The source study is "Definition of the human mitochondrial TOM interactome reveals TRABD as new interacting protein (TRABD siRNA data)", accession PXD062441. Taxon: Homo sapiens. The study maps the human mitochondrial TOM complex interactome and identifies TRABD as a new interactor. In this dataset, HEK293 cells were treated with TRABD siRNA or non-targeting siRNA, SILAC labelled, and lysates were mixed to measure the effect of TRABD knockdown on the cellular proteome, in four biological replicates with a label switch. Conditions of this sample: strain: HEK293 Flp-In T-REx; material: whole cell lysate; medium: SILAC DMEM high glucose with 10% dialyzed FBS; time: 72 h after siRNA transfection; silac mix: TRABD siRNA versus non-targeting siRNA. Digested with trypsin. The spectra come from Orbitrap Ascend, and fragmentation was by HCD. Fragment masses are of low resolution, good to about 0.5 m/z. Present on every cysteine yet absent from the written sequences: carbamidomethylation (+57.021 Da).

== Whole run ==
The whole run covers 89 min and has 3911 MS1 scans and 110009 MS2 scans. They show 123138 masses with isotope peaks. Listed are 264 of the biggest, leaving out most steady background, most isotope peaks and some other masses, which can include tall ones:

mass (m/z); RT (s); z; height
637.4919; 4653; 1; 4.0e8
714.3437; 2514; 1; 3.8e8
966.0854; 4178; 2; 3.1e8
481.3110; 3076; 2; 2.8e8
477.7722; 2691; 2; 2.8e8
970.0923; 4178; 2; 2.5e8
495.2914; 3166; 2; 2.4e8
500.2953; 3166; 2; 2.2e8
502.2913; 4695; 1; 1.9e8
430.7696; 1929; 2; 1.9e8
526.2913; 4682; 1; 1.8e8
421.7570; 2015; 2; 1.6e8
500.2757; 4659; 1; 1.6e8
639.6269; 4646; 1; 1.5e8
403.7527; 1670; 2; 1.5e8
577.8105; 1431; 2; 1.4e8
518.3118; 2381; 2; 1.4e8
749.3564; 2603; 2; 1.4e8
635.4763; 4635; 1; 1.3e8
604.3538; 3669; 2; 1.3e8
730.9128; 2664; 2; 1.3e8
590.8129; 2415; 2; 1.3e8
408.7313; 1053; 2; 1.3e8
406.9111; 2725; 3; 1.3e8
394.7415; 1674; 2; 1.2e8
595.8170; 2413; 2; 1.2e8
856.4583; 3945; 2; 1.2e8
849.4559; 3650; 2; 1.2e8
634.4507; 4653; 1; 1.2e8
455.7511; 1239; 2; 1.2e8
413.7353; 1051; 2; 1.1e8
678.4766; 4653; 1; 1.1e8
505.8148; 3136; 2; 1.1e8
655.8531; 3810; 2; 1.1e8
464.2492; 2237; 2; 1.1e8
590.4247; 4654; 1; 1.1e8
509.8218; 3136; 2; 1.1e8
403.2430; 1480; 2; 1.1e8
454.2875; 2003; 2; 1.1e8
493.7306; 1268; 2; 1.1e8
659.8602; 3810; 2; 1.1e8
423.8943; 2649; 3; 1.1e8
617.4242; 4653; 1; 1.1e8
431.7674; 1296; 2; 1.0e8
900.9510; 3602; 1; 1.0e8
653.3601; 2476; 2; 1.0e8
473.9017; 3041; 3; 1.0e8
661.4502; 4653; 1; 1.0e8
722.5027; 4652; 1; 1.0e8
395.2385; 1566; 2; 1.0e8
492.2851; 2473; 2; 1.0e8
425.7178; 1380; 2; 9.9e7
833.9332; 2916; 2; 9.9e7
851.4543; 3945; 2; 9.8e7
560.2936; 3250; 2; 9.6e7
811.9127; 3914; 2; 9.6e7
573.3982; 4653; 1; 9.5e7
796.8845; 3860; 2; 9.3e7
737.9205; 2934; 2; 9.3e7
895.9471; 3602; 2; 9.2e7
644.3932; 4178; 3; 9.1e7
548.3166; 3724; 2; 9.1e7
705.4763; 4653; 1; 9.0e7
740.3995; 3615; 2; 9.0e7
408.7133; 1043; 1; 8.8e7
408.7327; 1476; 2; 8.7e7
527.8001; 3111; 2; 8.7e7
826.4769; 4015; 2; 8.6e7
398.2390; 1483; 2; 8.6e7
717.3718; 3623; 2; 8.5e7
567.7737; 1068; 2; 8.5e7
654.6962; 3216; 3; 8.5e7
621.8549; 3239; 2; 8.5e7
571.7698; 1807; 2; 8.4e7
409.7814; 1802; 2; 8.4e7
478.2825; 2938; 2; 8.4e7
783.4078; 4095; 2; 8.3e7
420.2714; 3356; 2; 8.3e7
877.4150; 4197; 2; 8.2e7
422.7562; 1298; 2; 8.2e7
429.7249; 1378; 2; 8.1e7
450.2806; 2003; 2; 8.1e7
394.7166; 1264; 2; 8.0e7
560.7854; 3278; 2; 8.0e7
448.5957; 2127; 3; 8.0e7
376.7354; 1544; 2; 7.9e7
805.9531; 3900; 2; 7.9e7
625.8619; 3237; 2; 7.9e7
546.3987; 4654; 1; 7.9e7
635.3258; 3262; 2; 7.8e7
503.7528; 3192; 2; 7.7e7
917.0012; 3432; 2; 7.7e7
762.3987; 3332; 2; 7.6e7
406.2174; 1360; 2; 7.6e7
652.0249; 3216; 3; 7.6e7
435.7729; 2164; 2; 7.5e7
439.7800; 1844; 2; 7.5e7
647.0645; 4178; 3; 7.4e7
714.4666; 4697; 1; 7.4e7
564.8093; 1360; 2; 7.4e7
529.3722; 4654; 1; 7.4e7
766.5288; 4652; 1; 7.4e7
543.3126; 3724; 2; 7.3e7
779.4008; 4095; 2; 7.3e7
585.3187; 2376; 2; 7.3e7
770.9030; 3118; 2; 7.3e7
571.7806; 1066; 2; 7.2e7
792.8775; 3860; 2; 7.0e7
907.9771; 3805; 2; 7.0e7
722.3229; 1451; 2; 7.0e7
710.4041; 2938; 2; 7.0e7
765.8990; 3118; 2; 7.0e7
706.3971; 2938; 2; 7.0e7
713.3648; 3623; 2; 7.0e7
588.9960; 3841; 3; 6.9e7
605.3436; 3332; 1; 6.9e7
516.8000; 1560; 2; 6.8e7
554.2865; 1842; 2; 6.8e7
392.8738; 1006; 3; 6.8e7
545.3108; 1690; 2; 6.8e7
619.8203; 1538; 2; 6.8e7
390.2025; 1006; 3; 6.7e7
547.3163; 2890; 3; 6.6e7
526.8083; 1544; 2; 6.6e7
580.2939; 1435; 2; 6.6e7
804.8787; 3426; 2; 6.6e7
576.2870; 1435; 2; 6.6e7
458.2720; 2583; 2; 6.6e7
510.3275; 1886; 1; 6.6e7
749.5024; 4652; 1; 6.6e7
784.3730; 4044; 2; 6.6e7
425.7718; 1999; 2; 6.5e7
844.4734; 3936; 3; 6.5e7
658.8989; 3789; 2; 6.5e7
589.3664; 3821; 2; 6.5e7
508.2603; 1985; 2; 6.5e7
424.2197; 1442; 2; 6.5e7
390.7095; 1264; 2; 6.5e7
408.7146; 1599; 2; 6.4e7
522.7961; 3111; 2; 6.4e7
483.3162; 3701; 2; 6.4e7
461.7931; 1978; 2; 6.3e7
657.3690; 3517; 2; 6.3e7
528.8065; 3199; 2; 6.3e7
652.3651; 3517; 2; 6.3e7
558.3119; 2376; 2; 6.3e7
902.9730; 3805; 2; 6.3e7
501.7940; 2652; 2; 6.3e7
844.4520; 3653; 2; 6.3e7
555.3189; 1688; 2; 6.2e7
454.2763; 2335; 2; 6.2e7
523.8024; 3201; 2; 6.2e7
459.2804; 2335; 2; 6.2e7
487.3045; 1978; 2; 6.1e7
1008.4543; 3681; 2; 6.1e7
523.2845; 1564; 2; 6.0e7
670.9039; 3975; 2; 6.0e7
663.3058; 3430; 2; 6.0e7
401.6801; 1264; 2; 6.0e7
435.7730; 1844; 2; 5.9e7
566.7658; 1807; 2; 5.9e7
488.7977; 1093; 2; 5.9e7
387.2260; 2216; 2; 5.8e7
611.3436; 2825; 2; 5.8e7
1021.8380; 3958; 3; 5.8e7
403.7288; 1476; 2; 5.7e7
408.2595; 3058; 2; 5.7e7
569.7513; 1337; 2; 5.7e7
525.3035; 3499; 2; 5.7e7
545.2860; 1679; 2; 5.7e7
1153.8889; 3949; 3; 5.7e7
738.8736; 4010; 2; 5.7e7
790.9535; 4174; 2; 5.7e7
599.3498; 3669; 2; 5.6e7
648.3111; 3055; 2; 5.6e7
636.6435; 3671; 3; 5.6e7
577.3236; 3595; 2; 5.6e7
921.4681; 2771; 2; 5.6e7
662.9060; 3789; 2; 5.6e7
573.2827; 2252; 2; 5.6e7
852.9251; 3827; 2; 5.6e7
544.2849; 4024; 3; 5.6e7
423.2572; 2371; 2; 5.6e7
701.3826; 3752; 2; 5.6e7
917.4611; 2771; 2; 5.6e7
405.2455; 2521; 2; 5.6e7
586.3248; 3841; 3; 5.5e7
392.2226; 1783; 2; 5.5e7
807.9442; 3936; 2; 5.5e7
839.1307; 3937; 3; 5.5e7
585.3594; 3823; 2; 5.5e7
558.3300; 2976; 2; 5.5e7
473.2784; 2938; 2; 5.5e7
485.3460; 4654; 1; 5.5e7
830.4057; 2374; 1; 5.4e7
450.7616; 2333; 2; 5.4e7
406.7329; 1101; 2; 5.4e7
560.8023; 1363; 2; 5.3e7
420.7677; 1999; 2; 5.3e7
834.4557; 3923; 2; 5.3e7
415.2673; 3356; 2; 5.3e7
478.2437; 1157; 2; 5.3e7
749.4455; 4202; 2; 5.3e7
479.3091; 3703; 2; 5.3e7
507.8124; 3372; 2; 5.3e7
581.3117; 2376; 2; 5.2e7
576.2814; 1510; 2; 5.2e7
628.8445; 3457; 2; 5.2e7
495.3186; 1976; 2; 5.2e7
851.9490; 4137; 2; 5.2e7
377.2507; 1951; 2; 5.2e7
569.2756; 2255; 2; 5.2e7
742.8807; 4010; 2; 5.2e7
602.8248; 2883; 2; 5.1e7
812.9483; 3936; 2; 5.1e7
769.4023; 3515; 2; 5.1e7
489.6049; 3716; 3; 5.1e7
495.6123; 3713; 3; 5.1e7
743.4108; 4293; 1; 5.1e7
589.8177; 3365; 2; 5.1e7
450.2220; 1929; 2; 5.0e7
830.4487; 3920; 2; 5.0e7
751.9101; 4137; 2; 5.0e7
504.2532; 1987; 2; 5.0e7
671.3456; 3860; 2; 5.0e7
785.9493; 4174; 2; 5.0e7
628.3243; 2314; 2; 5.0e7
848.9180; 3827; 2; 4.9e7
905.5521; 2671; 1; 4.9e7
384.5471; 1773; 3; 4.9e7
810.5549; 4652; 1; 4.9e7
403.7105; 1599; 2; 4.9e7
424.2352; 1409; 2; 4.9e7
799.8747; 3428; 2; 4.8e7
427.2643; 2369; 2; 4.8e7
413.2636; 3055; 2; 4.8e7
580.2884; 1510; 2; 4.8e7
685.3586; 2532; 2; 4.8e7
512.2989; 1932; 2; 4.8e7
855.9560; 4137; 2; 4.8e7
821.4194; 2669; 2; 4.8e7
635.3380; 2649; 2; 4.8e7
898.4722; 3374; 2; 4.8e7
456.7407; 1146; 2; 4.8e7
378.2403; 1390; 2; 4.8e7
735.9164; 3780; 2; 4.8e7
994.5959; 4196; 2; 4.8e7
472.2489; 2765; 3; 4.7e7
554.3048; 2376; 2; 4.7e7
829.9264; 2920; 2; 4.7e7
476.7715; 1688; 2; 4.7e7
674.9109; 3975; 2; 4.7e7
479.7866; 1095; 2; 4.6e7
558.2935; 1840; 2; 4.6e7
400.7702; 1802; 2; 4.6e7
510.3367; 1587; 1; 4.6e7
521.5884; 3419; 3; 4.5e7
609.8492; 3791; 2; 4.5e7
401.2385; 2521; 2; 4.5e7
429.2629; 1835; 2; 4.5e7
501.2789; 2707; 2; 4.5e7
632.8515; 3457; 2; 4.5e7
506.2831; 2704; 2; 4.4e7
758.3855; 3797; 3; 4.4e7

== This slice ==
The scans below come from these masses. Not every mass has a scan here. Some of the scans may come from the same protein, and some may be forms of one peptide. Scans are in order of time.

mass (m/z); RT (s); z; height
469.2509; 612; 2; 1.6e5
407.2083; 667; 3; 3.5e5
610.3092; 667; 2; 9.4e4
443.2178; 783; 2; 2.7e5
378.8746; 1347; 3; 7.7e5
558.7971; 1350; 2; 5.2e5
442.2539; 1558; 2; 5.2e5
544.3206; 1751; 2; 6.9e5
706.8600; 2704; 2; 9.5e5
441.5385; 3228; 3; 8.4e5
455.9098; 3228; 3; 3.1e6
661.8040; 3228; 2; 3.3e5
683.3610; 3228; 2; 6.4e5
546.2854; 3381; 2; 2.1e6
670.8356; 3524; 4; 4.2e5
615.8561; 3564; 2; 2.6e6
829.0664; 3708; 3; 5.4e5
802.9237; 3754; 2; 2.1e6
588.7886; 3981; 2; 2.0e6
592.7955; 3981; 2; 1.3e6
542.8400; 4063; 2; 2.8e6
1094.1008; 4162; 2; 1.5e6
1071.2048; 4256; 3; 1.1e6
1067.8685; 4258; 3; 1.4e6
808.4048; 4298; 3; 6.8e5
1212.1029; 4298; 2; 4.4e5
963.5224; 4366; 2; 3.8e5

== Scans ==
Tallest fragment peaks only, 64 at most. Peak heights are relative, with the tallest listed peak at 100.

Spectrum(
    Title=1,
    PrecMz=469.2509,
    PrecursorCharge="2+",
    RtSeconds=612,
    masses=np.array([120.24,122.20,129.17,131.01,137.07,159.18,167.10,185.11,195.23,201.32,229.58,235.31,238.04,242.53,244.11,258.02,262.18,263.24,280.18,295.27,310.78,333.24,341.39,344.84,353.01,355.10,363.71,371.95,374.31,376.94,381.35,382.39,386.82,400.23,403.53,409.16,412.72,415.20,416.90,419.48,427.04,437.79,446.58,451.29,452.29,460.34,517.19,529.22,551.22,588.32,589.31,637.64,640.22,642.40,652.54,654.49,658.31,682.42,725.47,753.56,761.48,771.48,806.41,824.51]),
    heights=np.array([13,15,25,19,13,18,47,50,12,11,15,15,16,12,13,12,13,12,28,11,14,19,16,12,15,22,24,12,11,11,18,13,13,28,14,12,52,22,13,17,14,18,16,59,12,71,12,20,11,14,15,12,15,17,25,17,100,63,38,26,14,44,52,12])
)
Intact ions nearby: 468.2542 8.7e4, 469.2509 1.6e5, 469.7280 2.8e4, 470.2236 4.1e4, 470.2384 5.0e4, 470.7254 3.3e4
Peak identities:
y6	658.31
prec-H2O²⁺	460.34
b6	682.42
y7²⁺	412.72
y1	185.11
y1-H2O	167.10
y4	400.23
b2	280.18
y5	529.22
a3	381.35
b2-H2O	262.18
y7	824.51
b3	409.16
Interpretation: IR(+10.01)EESGAR(+10.01) - very strong, 99%

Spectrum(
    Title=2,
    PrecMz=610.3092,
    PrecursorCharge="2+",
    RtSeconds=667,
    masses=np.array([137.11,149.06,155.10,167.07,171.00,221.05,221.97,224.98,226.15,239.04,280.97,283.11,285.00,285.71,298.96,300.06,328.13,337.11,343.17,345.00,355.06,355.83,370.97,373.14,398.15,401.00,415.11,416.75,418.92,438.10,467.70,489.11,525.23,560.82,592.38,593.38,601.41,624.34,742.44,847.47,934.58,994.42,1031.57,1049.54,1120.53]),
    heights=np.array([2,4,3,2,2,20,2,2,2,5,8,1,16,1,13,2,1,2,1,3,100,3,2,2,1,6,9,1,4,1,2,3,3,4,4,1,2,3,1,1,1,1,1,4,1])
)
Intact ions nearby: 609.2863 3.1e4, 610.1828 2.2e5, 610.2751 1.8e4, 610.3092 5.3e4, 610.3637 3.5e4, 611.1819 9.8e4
Peak identities:
y3 or b4-H2O	355.06
b6²⁺	298.96
y8-H2O²⁺	415.11
y10	1049.54
y11²⁺	560.82
y1	155.10
y10²⁺	525.23
y6	624.34
y2	226.15
y9²⁺	467.70
b10	994.42
Interpretation: VADSSK(+8.01)GPDEAK(+8.01) - very strong, 99%

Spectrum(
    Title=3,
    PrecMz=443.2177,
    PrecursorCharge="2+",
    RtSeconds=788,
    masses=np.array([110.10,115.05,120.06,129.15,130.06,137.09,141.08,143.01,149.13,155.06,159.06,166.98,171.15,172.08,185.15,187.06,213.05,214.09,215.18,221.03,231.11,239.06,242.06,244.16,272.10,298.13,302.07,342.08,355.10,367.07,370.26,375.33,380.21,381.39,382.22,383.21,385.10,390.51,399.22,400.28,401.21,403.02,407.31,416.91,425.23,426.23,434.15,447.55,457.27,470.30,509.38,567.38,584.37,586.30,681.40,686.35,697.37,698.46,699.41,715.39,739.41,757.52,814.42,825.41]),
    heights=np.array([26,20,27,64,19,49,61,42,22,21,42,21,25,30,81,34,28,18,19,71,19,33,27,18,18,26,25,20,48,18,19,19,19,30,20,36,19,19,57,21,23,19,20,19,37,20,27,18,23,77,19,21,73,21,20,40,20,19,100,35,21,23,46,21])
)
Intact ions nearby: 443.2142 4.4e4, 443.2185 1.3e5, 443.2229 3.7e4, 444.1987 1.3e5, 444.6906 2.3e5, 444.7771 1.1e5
Peak identities:
y6	699.41
y1	185.15
y4	470.30
y5	584.37
y3	399.22
y7	814.42
a2	159.06
b2	187.06
prec-H2O²⁺	434.15
y2	298.13
b3	302.07
y5-NH3	567.38
y3+i	400.28
y6-H2O	681.40
Interpretation: ADDNATIR(+10.01) - very strong, 99%

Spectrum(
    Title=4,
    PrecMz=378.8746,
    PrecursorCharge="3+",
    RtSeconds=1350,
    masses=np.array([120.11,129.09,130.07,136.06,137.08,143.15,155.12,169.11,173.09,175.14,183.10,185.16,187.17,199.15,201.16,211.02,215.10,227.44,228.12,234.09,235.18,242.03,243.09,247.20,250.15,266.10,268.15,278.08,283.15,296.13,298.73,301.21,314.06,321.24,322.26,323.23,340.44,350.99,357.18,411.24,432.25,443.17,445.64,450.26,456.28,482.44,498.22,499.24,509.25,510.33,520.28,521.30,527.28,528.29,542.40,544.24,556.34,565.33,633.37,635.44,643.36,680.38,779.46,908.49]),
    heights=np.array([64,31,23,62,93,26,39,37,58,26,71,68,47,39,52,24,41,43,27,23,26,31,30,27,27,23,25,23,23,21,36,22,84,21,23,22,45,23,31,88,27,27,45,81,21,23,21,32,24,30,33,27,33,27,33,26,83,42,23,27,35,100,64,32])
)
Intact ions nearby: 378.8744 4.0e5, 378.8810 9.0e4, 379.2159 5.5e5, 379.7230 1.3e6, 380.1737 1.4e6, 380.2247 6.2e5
Peak identities:
y5	680.38
y3	450.26
y6	779.46
y4	565.33
a2	199.15
y1	155.12
y7	908.49
b4²⁺	228.12
y3-H2O	432.25
y4²⁺	283.15
y2	321.24
Interpretation: LIEVDDER(+10.01)K(+8.01) - very strong, 99%

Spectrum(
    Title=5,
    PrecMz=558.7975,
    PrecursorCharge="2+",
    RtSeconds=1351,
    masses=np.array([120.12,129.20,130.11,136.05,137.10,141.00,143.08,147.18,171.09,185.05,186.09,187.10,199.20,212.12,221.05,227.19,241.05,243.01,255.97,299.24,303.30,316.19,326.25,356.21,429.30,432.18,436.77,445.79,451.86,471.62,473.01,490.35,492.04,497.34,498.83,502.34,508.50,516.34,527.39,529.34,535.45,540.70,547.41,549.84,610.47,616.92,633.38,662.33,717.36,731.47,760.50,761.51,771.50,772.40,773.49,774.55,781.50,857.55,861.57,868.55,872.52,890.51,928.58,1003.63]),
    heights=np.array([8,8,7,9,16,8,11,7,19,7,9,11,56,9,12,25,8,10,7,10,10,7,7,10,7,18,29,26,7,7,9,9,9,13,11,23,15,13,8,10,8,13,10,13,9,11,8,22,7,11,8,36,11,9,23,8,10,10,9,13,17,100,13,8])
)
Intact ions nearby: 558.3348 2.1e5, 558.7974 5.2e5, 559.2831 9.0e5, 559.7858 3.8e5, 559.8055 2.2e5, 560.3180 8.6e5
Relative to scan 4, this peptide measures about 18.02 Da lighter. Moved by the same mass: scan 4's y2 to 303.30, y3 to 432.18, y4 to 547.41, y5 to 662.33, y6 to 761.51.
Peak identities:
y7	890.51
a2	199.20
y6	761.51
y7²⁺	445.79
b2	227.19
y8²⁺	502.34
y5	662.33
y3	432.18
prec-H2O²⁺	549.84
y4	547.41
y4-H2O	529.34
b3	356.21
y2	303.30
y1-H2O	129.20
y8	1003.63
y1	147.18
Interpretation: LIEVDDERK - very strong, 99%

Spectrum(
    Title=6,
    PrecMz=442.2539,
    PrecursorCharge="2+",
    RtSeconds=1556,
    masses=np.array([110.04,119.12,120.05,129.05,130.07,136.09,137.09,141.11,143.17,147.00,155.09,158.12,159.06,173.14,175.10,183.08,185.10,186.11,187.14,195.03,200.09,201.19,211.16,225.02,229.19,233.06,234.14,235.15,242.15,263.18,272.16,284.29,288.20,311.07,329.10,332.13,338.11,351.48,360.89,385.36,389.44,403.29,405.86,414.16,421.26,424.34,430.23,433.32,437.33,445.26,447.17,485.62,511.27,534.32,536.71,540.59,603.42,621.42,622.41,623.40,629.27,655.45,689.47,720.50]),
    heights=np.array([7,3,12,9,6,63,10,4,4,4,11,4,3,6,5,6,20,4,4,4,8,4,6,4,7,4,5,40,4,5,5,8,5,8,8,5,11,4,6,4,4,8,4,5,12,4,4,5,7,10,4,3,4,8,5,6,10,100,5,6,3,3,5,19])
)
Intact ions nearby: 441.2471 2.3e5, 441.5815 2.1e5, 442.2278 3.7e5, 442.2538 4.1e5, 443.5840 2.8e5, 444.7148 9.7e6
Peak identities:
y5	621.42
a2	235.15
y1	185.10
y6	720.50
y3	421.26
y5-H2O	603.42
b4-H2O	445.26
y2	284.29
y5²⁺	311.07
y4	534.32
y3-H2O	403.29
immonium H	110.04
b2	263.18
b3-H2O	332.13
y5+i	622.41
Interpretation: YVSLHVR(+10.01) - very strong, 99%

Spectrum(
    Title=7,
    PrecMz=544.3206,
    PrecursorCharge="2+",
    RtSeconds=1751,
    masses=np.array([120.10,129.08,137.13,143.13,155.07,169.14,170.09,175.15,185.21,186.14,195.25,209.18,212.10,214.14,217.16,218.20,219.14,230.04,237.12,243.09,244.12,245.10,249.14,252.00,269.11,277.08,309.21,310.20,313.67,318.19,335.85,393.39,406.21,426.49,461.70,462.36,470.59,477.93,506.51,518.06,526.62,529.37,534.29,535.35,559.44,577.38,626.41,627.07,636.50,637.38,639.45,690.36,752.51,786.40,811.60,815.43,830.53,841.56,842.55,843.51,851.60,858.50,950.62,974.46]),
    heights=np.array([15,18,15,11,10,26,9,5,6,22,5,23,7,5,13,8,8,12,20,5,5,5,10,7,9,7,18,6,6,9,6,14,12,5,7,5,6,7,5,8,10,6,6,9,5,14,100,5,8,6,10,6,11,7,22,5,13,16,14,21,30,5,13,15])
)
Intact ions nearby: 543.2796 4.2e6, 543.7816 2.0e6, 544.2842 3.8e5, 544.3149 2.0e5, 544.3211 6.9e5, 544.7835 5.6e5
Peak identities:
y8	851.60
a2	209.18
b2	237.12
y1-H2O	137.13
b6	577.38
y9	950.62
y7	752.51
y1	155.07
y6	639.45
y2	269.11
prec-H2O²⁺	535.35
b3-H2O	318.19
b2-H2O	219.14
b7	690.36
b6-H2O	559.44
y8²⁺	426.49
Interpretation: HVVLGAIENK(+8.01) - very strong, 99%

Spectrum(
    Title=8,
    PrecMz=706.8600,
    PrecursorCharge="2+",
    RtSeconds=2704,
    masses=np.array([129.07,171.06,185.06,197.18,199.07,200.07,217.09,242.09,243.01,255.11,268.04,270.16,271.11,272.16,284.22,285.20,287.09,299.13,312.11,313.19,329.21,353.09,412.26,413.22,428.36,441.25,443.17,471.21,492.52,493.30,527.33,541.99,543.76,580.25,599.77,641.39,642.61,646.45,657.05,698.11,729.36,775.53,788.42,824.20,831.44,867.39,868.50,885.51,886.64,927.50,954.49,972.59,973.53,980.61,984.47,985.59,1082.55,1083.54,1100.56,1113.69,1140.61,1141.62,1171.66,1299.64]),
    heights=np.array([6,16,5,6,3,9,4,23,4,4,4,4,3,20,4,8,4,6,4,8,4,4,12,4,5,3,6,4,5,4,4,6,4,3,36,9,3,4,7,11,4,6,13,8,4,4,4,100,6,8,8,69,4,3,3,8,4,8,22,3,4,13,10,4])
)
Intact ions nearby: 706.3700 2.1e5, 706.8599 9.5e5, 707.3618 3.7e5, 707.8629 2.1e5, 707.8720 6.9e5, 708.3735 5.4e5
Peak identities:
y7	885.51
y8	972.59
b3	242.09
y9	1100.56
b2	171.06
y6	788.42
y3	412.26
prec-H2O²⁺	698.11
y10	1171.66
y5	641.39
y9-NH3	1083.54
b4	313.19
a4	285.20
y8-H2O	954.49
y2	299.13
y7+i	886.64
y1	185.06
y12	1299.64
y9-H2O	1082.55
y7-H2O	867.39
y4	527.33
b10-NH3	984.47
b5	441.25
Interpretation: LGAAQSPFNDLNR(+10.01) - very strong, 99%

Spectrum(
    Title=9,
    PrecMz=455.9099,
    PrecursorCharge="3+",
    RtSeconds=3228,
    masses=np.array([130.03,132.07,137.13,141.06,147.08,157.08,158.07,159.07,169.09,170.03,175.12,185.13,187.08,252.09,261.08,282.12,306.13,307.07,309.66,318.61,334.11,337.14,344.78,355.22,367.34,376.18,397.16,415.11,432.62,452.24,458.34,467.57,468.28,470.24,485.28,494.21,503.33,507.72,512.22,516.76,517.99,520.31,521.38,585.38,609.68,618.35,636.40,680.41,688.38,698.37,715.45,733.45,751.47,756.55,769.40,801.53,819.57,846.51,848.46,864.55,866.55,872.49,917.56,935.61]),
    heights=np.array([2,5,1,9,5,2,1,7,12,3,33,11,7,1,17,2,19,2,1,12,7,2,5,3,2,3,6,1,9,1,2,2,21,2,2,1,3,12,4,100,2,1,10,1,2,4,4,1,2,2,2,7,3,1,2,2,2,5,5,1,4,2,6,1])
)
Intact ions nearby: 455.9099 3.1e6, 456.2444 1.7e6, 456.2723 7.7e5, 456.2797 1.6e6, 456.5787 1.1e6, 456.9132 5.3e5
Peak identities:
y9²⁺	516.76
y8²⁺	468.28
a2	306.13
y4²⁺	261.08
y5²⁺	318.61
y1	185.13
y4	521.38
y7²⁺	432.62
b2	334.11
y6-H2O	733.45
immonium W	159.07
y8-H2O	917.56
y7-H2O	846.51
y5	636.40
y5-H2O	618.35
y4-H2O	503.33
y6	751.47
y6²⁺	376.18
Interpretation: FWPAIDDGLR(+10.01)R(+10.01) - very strong, 99%

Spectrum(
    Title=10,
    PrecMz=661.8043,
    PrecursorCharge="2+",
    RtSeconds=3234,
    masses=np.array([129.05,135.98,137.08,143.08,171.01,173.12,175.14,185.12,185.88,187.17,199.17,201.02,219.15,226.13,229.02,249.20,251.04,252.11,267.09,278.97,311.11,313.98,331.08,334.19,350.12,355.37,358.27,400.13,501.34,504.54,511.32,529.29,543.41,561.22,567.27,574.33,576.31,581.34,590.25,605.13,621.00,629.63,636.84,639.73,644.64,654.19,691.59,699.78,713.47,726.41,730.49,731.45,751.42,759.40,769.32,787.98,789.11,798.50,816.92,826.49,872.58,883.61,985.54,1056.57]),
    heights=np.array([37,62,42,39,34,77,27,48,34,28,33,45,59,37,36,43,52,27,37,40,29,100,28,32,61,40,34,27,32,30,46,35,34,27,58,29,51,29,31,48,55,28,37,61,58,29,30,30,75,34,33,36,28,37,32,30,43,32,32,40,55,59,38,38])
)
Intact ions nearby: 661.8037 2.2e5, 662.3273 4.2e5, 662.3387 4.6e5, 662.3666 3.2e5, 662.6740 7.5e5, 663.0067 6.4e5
Peak identities:
y2	313.98
y5	713.47
immonium Y	135.98
b3	350.12
a2	251.04
y4	576.31
y1	185.12
b2	278.97
y6	826.49
Interpretation: DYAFIHFDER(+10.01) - very strong, 99%

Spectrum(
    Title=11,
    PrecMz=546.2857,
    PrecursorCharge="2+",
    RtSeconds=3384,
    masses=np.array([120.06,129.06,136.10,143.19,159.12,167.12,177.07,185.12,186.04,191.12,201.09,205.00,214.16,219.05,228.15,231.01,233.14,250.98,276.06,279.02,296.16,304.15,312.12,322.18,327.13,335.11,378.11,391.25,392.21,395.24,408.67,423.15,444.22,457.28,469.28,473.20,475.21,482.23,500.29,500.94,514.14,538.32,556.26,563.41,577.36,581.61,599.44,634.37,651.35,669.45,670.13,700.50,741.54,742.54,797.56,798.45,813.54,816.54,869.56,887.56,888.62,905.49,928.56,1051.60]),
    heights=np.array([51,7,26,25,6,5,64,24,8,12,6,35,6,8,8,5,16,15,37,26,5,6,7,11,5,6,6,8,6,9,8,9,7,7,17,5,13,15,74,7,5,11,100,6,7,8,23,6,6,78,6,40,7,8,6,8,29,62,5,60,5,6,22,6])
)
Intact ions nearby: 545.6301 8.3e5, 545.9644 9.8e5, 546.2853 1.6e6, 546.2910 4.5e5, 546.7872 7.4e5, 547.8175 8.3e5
Peak identities:
y4	556.26
y5	669.45
a2	177.07
y6	816.54
y7	887.56
immonium F	120.06
b3	276.06
b2	205.00
y4²⁺	279.02
y1	185.12
y3	469.28
y2	322.18
a4	395.24
b4	423.15
y6²⁺	408.67
y6-H2O	798.45
y7²⁺	444.22
y2-H2O	304.15
y5-H2O	651.35
y1-H2O	167.12
y7-H2O	869.56
y7+i	888.62
Interpretation: GFAFISFHR(+10.01) - very strong, 99%

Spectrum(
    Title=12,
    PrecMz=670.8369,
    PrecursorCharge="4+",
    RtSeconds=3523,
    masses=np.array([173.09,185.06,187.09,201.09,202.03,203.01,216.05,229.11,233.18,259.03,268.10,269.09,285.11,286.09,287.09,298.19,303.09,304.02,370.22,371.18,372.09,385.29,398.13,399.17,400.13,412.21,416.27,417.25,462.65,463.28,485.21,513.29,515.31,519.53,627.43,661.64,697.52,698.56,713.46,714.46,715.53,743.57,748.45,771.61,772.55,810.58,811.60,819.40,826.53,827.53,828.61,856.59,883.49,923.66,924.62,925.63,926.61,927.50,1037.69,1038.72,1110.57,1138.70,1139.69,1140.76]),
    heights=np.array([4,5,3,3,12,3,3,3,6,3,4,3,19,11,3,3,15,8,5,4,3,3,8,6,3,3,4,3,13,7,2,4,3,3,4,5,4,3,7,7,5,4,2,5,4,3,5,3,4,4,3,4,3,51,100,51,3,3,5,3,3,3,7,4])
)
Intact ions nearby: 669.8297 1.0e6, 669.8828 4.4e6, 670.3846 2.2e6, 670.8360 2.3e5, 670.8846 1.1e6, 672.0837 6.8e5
Peak identities:
b8	924.62
y6	713.46
y1	185.06
y19²⁺	1037.69
a2	173.09
y7	826.53
b2	201.09
Interpretation: EAYQDVAFTQQASQTSVIFK(+8.01)GTSR(+10.01) - strong, 85%

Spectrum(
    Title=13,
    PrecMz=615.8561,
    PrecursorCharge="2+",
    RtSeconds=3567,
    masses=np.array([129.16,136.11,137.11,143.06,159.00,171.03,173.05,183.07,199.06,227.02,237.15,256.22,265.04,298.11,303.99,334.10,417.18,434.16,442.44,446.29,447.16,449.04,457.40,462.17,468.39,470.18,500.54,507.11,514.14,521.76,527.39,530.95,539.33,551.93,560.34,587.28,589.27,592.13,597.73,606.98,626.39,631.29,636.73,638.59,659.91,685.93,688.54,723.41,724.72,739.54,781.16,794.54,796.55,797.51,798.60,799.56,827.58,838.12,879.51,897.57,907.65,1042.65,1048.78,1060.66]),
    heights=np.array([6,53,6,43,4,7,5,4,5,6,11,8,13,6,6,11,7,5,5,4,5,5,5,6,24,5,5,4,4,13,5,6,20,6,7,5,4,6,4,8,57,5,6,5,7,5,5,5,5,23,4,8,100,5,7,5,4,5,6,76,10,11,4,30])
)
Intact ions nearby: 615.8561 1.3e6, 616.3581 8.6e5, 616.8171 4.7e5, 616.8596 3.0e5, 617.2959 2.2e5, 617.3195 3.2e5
Peak identities:
y8	796.55
y9	897.57
y6	626.39
immonium Y	136.11
a2	143.06
y10	1060.66
y4	468.39
y7	739.54
y5	539.33
y10-H2O²⁺	521.76
y10-H2O	1042.65
b3	334.10
prec-H2O²⁺	606.98
b4-H2O	417.18
y2	298.11
y10²⁺	530.95
y9-H2O	879.51
y8+i	797.51
Interpretation: GIYTGLSAGLLR(+10.01) - very strong, 99%

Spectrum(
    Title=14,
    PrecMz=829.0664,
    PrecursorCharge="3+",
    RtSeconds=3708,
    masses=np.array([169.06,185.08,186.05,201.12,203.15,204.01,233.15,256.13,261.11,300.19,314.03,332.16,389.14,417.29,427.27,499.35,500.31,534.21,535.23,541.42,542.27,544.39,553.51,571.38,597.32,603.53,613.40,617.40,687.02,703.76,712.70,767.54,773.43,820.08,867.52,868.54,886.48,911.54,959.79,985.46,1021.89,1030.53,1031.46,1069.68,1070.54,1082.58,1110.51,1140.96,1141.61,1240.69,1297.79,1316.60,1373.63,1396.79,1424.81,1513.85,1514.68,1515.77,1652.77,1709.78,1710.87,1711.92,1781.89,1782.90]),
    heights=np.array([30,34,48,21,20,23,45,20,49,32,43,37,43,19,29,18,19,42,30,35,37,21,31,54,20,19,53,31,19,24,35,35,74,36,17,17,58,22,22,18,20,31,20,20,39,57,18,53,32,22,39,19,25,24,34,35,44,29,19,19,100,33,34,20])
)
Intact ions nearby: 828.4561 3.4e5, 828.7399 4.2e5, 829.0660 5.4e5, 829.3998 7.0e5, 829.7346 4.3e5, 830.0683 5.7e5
Peak identities:
y7	773.43
y8	886.48
y10	1082.58
y6	613.40
b3	332.16
y5 or b5	542.27
y14²⁺	712.70
y1	185.08
y14	1424.81
y2	300.19
b4-H2O	427.27
a2	203.15
b12	1316.60
y16	1652.77
a4 or b7²⁺	417.29
y9	985.46
y8-H2O	868.54
Interpretation: VMTIPYQPMPASSPVICAGGQDR(+10.01) - very strong, 99%

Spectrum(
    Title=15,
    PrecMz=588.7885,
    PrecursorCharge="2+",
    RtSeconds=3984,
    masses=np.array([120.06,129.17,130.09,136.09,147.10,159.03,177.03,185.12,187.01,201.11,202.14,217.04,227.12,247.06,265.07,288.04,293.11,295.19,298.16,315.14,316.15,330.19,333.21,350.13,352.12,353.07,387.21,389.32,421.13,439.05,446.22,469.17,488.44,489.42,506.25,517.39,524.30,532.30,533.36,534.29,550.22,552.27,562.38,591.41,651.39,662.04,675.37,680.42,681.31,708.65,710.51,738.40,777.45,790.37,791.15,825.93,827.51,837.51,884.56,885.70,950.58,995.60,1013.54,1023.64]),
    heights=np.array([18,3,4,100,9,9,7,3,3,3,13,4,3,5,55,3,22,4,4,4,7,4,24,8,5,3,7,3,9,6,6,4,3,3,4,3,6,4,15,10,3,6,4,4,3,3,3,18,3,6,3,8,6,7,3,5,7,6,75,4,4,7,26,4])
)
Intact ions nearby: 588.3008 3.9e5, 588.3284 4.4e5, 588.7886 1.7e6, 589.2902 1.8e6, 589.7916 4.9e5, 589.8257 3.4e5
Peak identities:
y7	884.56
a2	265.07
y8	1013.54
y2	333.21
b2	293.11
immonium F	120.06
y5	680.42
y4	533.36
y1	147.10
immonium W	159.03
b3	350.13
y6	827.51
y8-H2O	995.60
y2-NH3	316.15
y3	446.22
y7+i	885.70
y1-NH3	130.09
y5+i	681.31
y1-H2O	129.17
Interpretation: YEGFFSLWK - very strong, 99%

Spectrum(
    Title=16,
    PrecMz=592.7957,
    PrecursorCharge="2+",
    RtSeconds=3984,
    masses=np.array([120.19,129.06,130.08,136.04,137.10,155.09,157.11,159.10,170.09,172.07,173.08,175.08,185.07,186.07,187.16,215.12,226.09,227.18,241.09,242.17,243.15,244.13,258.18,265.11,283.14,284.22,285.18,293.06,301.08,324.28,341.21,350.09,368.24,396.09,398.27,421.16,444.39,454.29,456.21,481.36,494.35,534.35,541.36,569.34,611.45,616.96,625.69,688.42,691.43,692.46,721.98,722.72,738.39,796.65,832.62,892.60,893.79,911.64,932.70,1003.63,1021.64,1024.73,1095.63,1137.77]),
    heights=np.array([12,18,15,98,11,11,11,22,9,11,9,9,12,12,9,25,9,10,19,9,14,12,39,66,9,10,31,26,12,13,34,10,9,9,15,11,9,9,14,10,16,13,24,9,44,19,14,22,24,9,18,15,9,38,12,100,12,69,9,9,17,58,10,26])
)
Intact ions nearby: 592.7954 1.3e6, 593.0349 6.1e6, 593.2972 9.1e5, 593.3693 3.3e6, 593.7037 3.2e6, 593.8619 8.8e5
Compared with scan 15, this peptide measures about 8.01 Da heavier. Recurring here: that scan's b2 and b3. Shifted by that mass: scan 15's y1 to 155.09, y2 to 341.21, y3 to 454.29, y4 to 541.36, y5 to 688.42.
Peak identities:
y7	892.60
a2	265.11
y2	341.21
b2	293.06
y4	541.36
y5	688.42
immonium W	159.10
y8	1021.64
y2-NH3	324.28
y7+i	893.79
immonium F	120.19
y1	155.09
b3	350.09
y3	454.29
Interpretation: YEGFFSLWK(+8.01) - very strong, 99%

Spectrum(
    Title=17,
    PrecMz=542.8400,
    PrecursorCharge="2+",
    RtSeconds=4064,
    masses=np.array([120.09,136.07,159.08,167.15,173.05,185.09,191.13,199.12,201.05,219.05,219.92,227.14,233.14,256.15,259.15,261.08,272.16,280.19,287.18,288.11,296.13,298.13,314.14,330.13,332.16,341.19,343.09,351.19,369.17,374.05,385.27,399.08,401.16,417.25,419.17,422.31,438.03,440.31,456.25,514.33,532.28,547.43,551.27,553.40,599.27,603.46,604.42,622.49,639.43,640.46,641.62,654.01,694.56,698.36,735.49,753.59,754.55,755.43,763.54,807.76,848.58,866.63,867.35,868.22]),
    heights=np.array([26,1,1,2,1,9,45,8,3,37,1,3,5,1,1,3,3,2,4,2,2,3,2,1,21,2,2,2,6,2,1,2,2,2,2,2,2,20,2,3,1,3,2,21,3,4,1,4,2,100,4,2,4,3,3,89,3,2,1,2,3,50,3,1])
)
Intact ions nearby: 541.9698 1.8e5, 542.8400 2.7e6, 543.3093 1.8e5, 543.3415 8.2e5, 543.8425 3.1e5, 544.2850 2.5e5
Peak identities:
y6	640.46
y7	753.59
y8	866.63
a2	191.13
b2	219.05
immonium F	120.09
b3	332.16
y5	553.40
y4	440.31
y1	185.09
y3	369.17
y6-H2O	622.49
y6+i	641.62
y2	298.13
y7-H2O	735.49
b5-H2O	514.33
y7+i	754.55
b2-H2O	201.05
b7-H2O	698.36
y8-H2O	848.58
y1-H2O	167.15
y2-H2O	280.19
Interpretation: AFLLSLAALR(+10.01) - very strong, 99%

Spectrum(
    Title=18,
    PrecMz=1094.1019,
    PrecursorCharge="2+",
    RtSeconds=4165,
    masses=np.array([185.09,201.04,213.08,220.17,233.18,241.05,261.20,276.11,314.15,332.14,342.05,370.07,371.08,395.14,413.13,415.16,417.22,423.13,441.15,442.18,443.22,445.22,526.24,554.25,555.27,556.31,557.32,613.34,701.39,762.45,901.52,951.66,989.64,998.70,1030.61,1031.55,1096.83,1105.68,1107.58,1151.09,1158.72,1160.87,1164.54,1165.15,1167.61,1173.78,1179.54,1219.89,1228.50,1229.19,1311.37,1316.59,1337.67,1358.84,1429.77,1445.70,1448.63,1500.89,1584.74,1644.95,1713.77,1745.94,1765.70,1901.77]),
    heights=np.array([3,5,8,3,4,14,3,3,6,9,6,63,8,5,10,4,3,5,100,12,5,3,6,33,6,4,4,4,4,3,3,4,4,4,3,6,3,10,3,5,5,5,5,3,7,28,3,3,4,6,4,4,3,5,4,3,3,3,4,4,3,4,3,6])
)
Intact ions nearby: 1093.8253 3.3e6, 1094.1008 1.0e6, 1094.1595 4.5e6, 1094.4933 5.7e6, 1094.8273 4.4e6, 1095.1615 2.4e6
Peak identities:
y3	370.07
y3+i	371.08
b5-NH3	526.24
y10	1158.72
y12	1358.84
y17	1745.94
y13	1429.77
y16	1644.95
y1	185.09
y14	1500.89
Interpretation: QVTITGSAASISLAQYLINAR(+10.01) - moderate, 65%

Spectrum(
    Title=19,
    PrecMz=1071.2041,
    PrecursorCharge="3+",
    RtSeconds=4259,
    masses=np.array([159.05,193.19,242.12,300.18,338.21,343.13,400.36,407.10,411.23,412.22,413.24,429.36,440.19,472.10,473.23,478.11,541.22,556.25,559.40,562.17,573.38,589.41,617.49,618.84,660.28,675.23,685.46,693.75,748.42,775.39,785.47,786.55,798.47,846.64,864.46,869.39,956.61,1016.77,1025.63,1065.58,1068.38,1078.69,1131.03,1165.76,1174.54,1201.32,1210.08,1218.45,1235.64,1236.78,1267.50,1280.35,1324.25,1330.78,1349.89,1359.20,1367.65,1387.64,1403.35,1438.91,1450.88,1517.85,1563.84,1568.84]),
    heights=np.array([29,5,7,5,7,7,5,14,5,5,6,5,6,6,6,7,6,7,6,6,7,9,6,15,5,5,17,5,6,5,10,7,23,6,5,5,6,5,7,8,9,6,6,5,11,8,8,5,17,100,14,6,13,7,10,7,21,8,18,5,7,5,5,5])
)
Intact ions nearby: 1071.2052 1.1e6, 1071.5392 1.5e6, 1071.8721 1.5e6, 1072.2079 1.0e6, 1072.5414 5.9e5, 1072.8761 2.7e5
Peak identities:
y11	1236.78
immonium W	159.05
y7	798.47
y25²⁺	1367.65
y26²⁺	1403.35
y6	685.46
y11²⁺	618.84
b3	407.10
y23²⁺	1267.50
y24²⁺	1324.25
y21²⁺	1174.54
y12	1349.89
y22-H2O²⁺	1201.32
y9	1025.63
y13	1450.88
y2	242.12
b6-H2O	660.28
y18²⁺	1016.77
y14	1563.84
b7-H2O	775.39
y28-H2O²⁺	1568.84
b8	864.46
y21-H2O²⁺	1165.76
a2	193.19
Interpretation: GYWASLDASTQTTHELTIPNNLIGCIIGR(+10.01) - very strong, 99%

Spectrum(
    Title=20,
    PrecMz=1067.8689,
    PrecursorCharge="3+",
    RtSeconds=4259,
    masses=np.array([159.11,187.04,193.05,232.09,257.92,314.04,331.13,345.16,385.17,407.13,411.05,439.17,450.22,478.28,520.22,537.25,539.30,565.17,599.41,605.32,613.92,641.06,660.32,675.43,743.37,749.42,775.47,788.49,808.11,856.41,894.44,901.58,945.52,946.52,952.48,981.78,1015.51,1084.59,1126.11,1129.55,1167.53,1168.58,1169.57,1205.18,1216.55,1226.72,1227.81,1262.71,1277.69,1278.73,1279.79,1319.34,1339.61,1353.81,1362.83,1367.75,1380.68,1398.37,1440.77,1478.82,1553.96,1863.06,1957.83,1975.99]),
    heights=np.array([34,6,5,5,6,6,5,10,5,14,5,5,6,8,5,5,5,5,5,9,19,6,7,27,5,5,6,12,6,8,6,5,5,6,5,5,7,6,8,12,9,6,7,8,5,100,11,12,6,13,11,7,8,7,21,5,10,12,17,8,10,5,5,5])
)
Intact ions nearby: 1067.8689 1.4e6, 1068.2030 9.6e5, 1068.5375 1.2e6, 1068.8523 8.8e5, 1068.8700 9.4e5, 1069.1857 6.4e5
Compared with scan 19, the neutral mass is about 10.01 Da lighter. Shared peaks include scan 19's b3. Moved by the same mass: that scan's y2 to 232.09, y6 to 675.43, y7 to 788.49, y9 to 1015.51, y11 to 1226.72.
Peak identities:
y11	1226.72
immonium W	159.11
y6	675.43
y25²⁺	1362.83
y11²⁺	613.92
y13	1440.77
b3	407.13
y10	1129.55
y7	788.49
y23²⁺	1262.71
y26²⁺	1398.37
y11+i	1227.81
y14	1553.96
y3	345.16
b4	478.28
y12	1339.61
y22²⁺	1205.18
y20²⁺	1126.11
y9	1015.51
b6-H2O	660.32
y21²⁺	1169.57
y24²⁺	1319.34
y25-H2O²⁺	1353.81
b7-H2O	775.47
a4	450.22
y8	901.58
y2	232.09
a2	193.05
a5	537.25
b18	1975.99
b17	1863.06
b5	565.17
Interpretation: GYWASLDASTQTTHELTIPNNLIGCIIGR - very strong, 99%

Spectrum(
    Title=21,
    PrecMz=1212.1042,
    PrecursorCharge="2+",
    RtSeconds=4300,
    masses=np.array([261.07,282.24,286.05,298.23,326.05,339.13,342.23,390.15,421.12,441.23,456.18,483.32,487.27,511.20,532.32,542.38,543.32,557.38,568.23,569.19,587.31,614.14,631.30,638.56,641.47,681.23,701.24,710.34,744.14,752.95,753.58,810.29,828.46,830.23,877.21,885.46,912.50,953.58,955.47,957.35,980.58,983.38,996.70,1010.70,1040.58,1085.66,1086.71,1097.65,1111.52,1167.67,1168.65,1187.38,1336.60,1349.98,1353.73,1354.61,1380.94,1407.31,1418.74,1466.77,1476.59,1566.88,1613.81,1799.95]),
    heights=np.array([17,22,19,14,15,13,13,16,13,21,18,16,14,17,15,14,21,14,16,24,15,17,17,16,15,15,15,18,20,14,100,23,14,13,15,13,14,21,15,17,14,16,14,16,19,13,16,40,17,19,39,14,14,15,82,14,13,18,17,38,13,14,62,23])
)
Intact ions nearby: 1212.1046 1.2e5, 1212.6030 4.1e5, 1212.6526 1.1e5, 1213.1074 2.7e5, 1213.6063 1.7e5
Peak identities:
y6	753.58
y13	1353.73
y15	1613.81
y10	1097.65
y11	1168.65
y14	1466.77
y16	1799.95
b6	810.29
y2	282.24
y8	953.58
y9	1040.58
b7	957.35
b2	261.07
b3	390.15
y13+i	1354.61
Interpretation: IFEAYWFLGQAGSSIPSTWPR(+10.01) - very strong, 99%

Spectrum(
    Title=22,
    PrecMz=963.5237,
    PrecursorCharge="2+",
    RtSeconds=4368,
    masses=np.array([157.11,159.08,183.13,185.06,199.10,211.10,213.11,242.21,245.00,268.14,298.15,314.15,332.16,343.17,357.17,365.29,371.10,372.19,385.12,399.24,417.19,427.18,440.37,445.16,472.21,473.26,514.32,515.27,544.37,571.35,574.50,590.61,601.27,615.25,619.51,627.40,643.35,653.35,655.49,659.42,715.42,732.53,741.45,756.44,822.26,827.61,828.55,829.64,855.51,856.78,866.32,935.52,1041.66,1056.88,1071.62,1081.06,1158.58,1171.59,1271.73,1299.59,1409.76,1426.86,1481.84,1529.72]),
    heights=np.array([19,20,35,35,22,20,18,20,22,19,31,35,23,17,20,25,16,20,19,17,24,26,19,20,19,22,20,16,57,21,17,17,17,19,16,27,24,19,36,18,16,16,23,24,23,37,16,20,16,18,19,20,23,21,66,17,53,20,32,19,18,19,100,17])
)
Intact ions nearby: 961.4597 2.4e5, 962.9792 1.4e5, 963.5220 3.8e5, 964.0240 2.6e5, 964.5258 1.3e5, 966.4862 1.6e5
Peak identities:
y13	1481.84
y9	1071.62
y4	544.37
y10	1158.58
b6	655.49
b3-H2O	314.15
y1	185.06
y11	1271.73
a6	627.40
b4-H2O or y3-H2O	427.18
a4	417.19
b3	332.16
y13²⁺	741.45
y3 or b4	445.16
a5	514.32
y5	659.42
b8	855.51
Interpretation: FPSLPILSPALMDVPYR(+10.01) - very strong, 99%

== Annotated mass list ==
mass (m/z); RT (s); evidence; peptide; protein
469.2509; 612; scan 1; IR(+10.01)EESGAR(+10.01); PCBP1
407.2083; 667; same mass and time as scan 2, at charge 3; VADSSK(+8.01)GPDEAK(+8.01); SYNCRIP
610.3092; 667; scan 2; VADSSK(+8.01)GPDEAK(+8.01); SYNCRIP
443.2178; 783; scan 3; ADDNATIR(+10.01); EIF3G
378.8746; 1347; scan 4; LIEVDDER(+10.01)K(+8.01); RPS6
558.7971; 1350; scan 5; LIEVDDERK; RPS6
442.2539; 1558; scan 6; YVSLHVR(+10.01); NAA10 (or a close relative)
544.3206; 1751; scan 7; HVVLGAIENK(+8.01); NAA10
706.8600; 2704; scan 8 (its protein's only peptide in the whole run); LGAAQSPFNDLNR(+10.01); FAM241B (rests on one peptide)
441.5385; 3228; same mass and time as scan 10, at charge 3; DYAFIHFDER(+10.01); SYNCRIP
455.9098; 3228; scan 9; FWPAIDDGLR(+10.01)R(+10.01); PLD3
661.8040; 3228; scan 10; DYAFIHFDER(+10.01); SYNCRIP
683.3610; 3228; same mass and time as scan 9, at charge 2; FWPAIDDGLR(+10.01)R(+10.01); PLD3
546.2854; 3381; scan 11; GFAFISFHR(+10.01); EIF3G
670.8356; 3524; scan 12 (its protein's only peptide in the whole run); EAYQDVAFTQQASQTSVIFK(+8.01)GTSR(+10.01); BNC1 (rests on one peptide)
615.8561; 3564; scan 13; GIYTGLSAGLLR(+10.01); SLC25A11
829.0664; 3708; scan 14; VMTIPYQPMPASSPVICAGGQDR(+10.01); PCBP1
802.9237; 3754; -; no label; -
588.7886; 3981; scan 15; YEGFFSLWK; SLC25A11
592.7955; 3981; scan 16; YEGFFSLWK(+8.01); SLC25A11
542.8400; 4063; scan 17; AFLLSLAALR(+10.01); PLD3
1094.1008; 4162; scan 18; QVTITGSAASISLAQYLINAR(+10.01) (uncertain); PCBP1, if the peptide is right
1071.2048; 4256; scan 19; GYWASLDASTQTTHELTIPNNLIGCIIGR(+10.01); PCBP1
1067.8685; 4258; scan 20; GYWASLDASTQTTHELTIPNNLIGCIIGR; PCBP1
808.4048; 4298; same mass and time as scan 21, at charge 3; IFEAYWFLGQAGSSIPSTWPR(+10.01); PLD3
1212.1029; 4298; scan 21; IFEAYWFLGQAGSSIPSTWPR(+10.01); PLD3
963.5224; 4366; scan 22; FPSLPILSPALMDVPYR(+10.01); AGL

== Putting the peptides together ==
- Scans 1, 14, 19 and 20: 3 peptides of Poly(rC)-binding protein 1 (PCBP1, Q15365). These scans cover residues 39-46, 178-200 and 269-297 of its 356 residues. Scan 18 may belong here too.
- Scans 2 and 10: 2 peptides of Heterogeneous nuclear ribonucleoprotein Q (SYNCRIP, O60506). These scans cover residues 112-123 and 372-381 of its 623 residues.
- Scans 3 and 11: 2 peptides of Eukaryotic translation initiation factor 3 subunit G (EIF3G, O75821). These scans cover residues 235-242 and 281-289 of its 320 residues.
- Scans 6 and 7: 2 peptides of N-alpha-acetyltransferase 10 (NAA10, P41227). These scans cover residues 106-112 and 170-179 of its 235 residues. 1 of the peptides could also come from a close relative.
- Scans 9, 17 and 21: 3 peptides of 5'-3' exonuclease PLD3 (PLD3, Q8IV08). These scans cover residues 247-267, 341-351 and 376-385 of its 490 residues.
- Scans 13, 15 and 16: 2 peptides of Mitochondrial 2-oxoglutarate/malate carrier protein (SLC25A11, Q02978). These scans cover residues 79-90 and 272-280 of its 314 residues.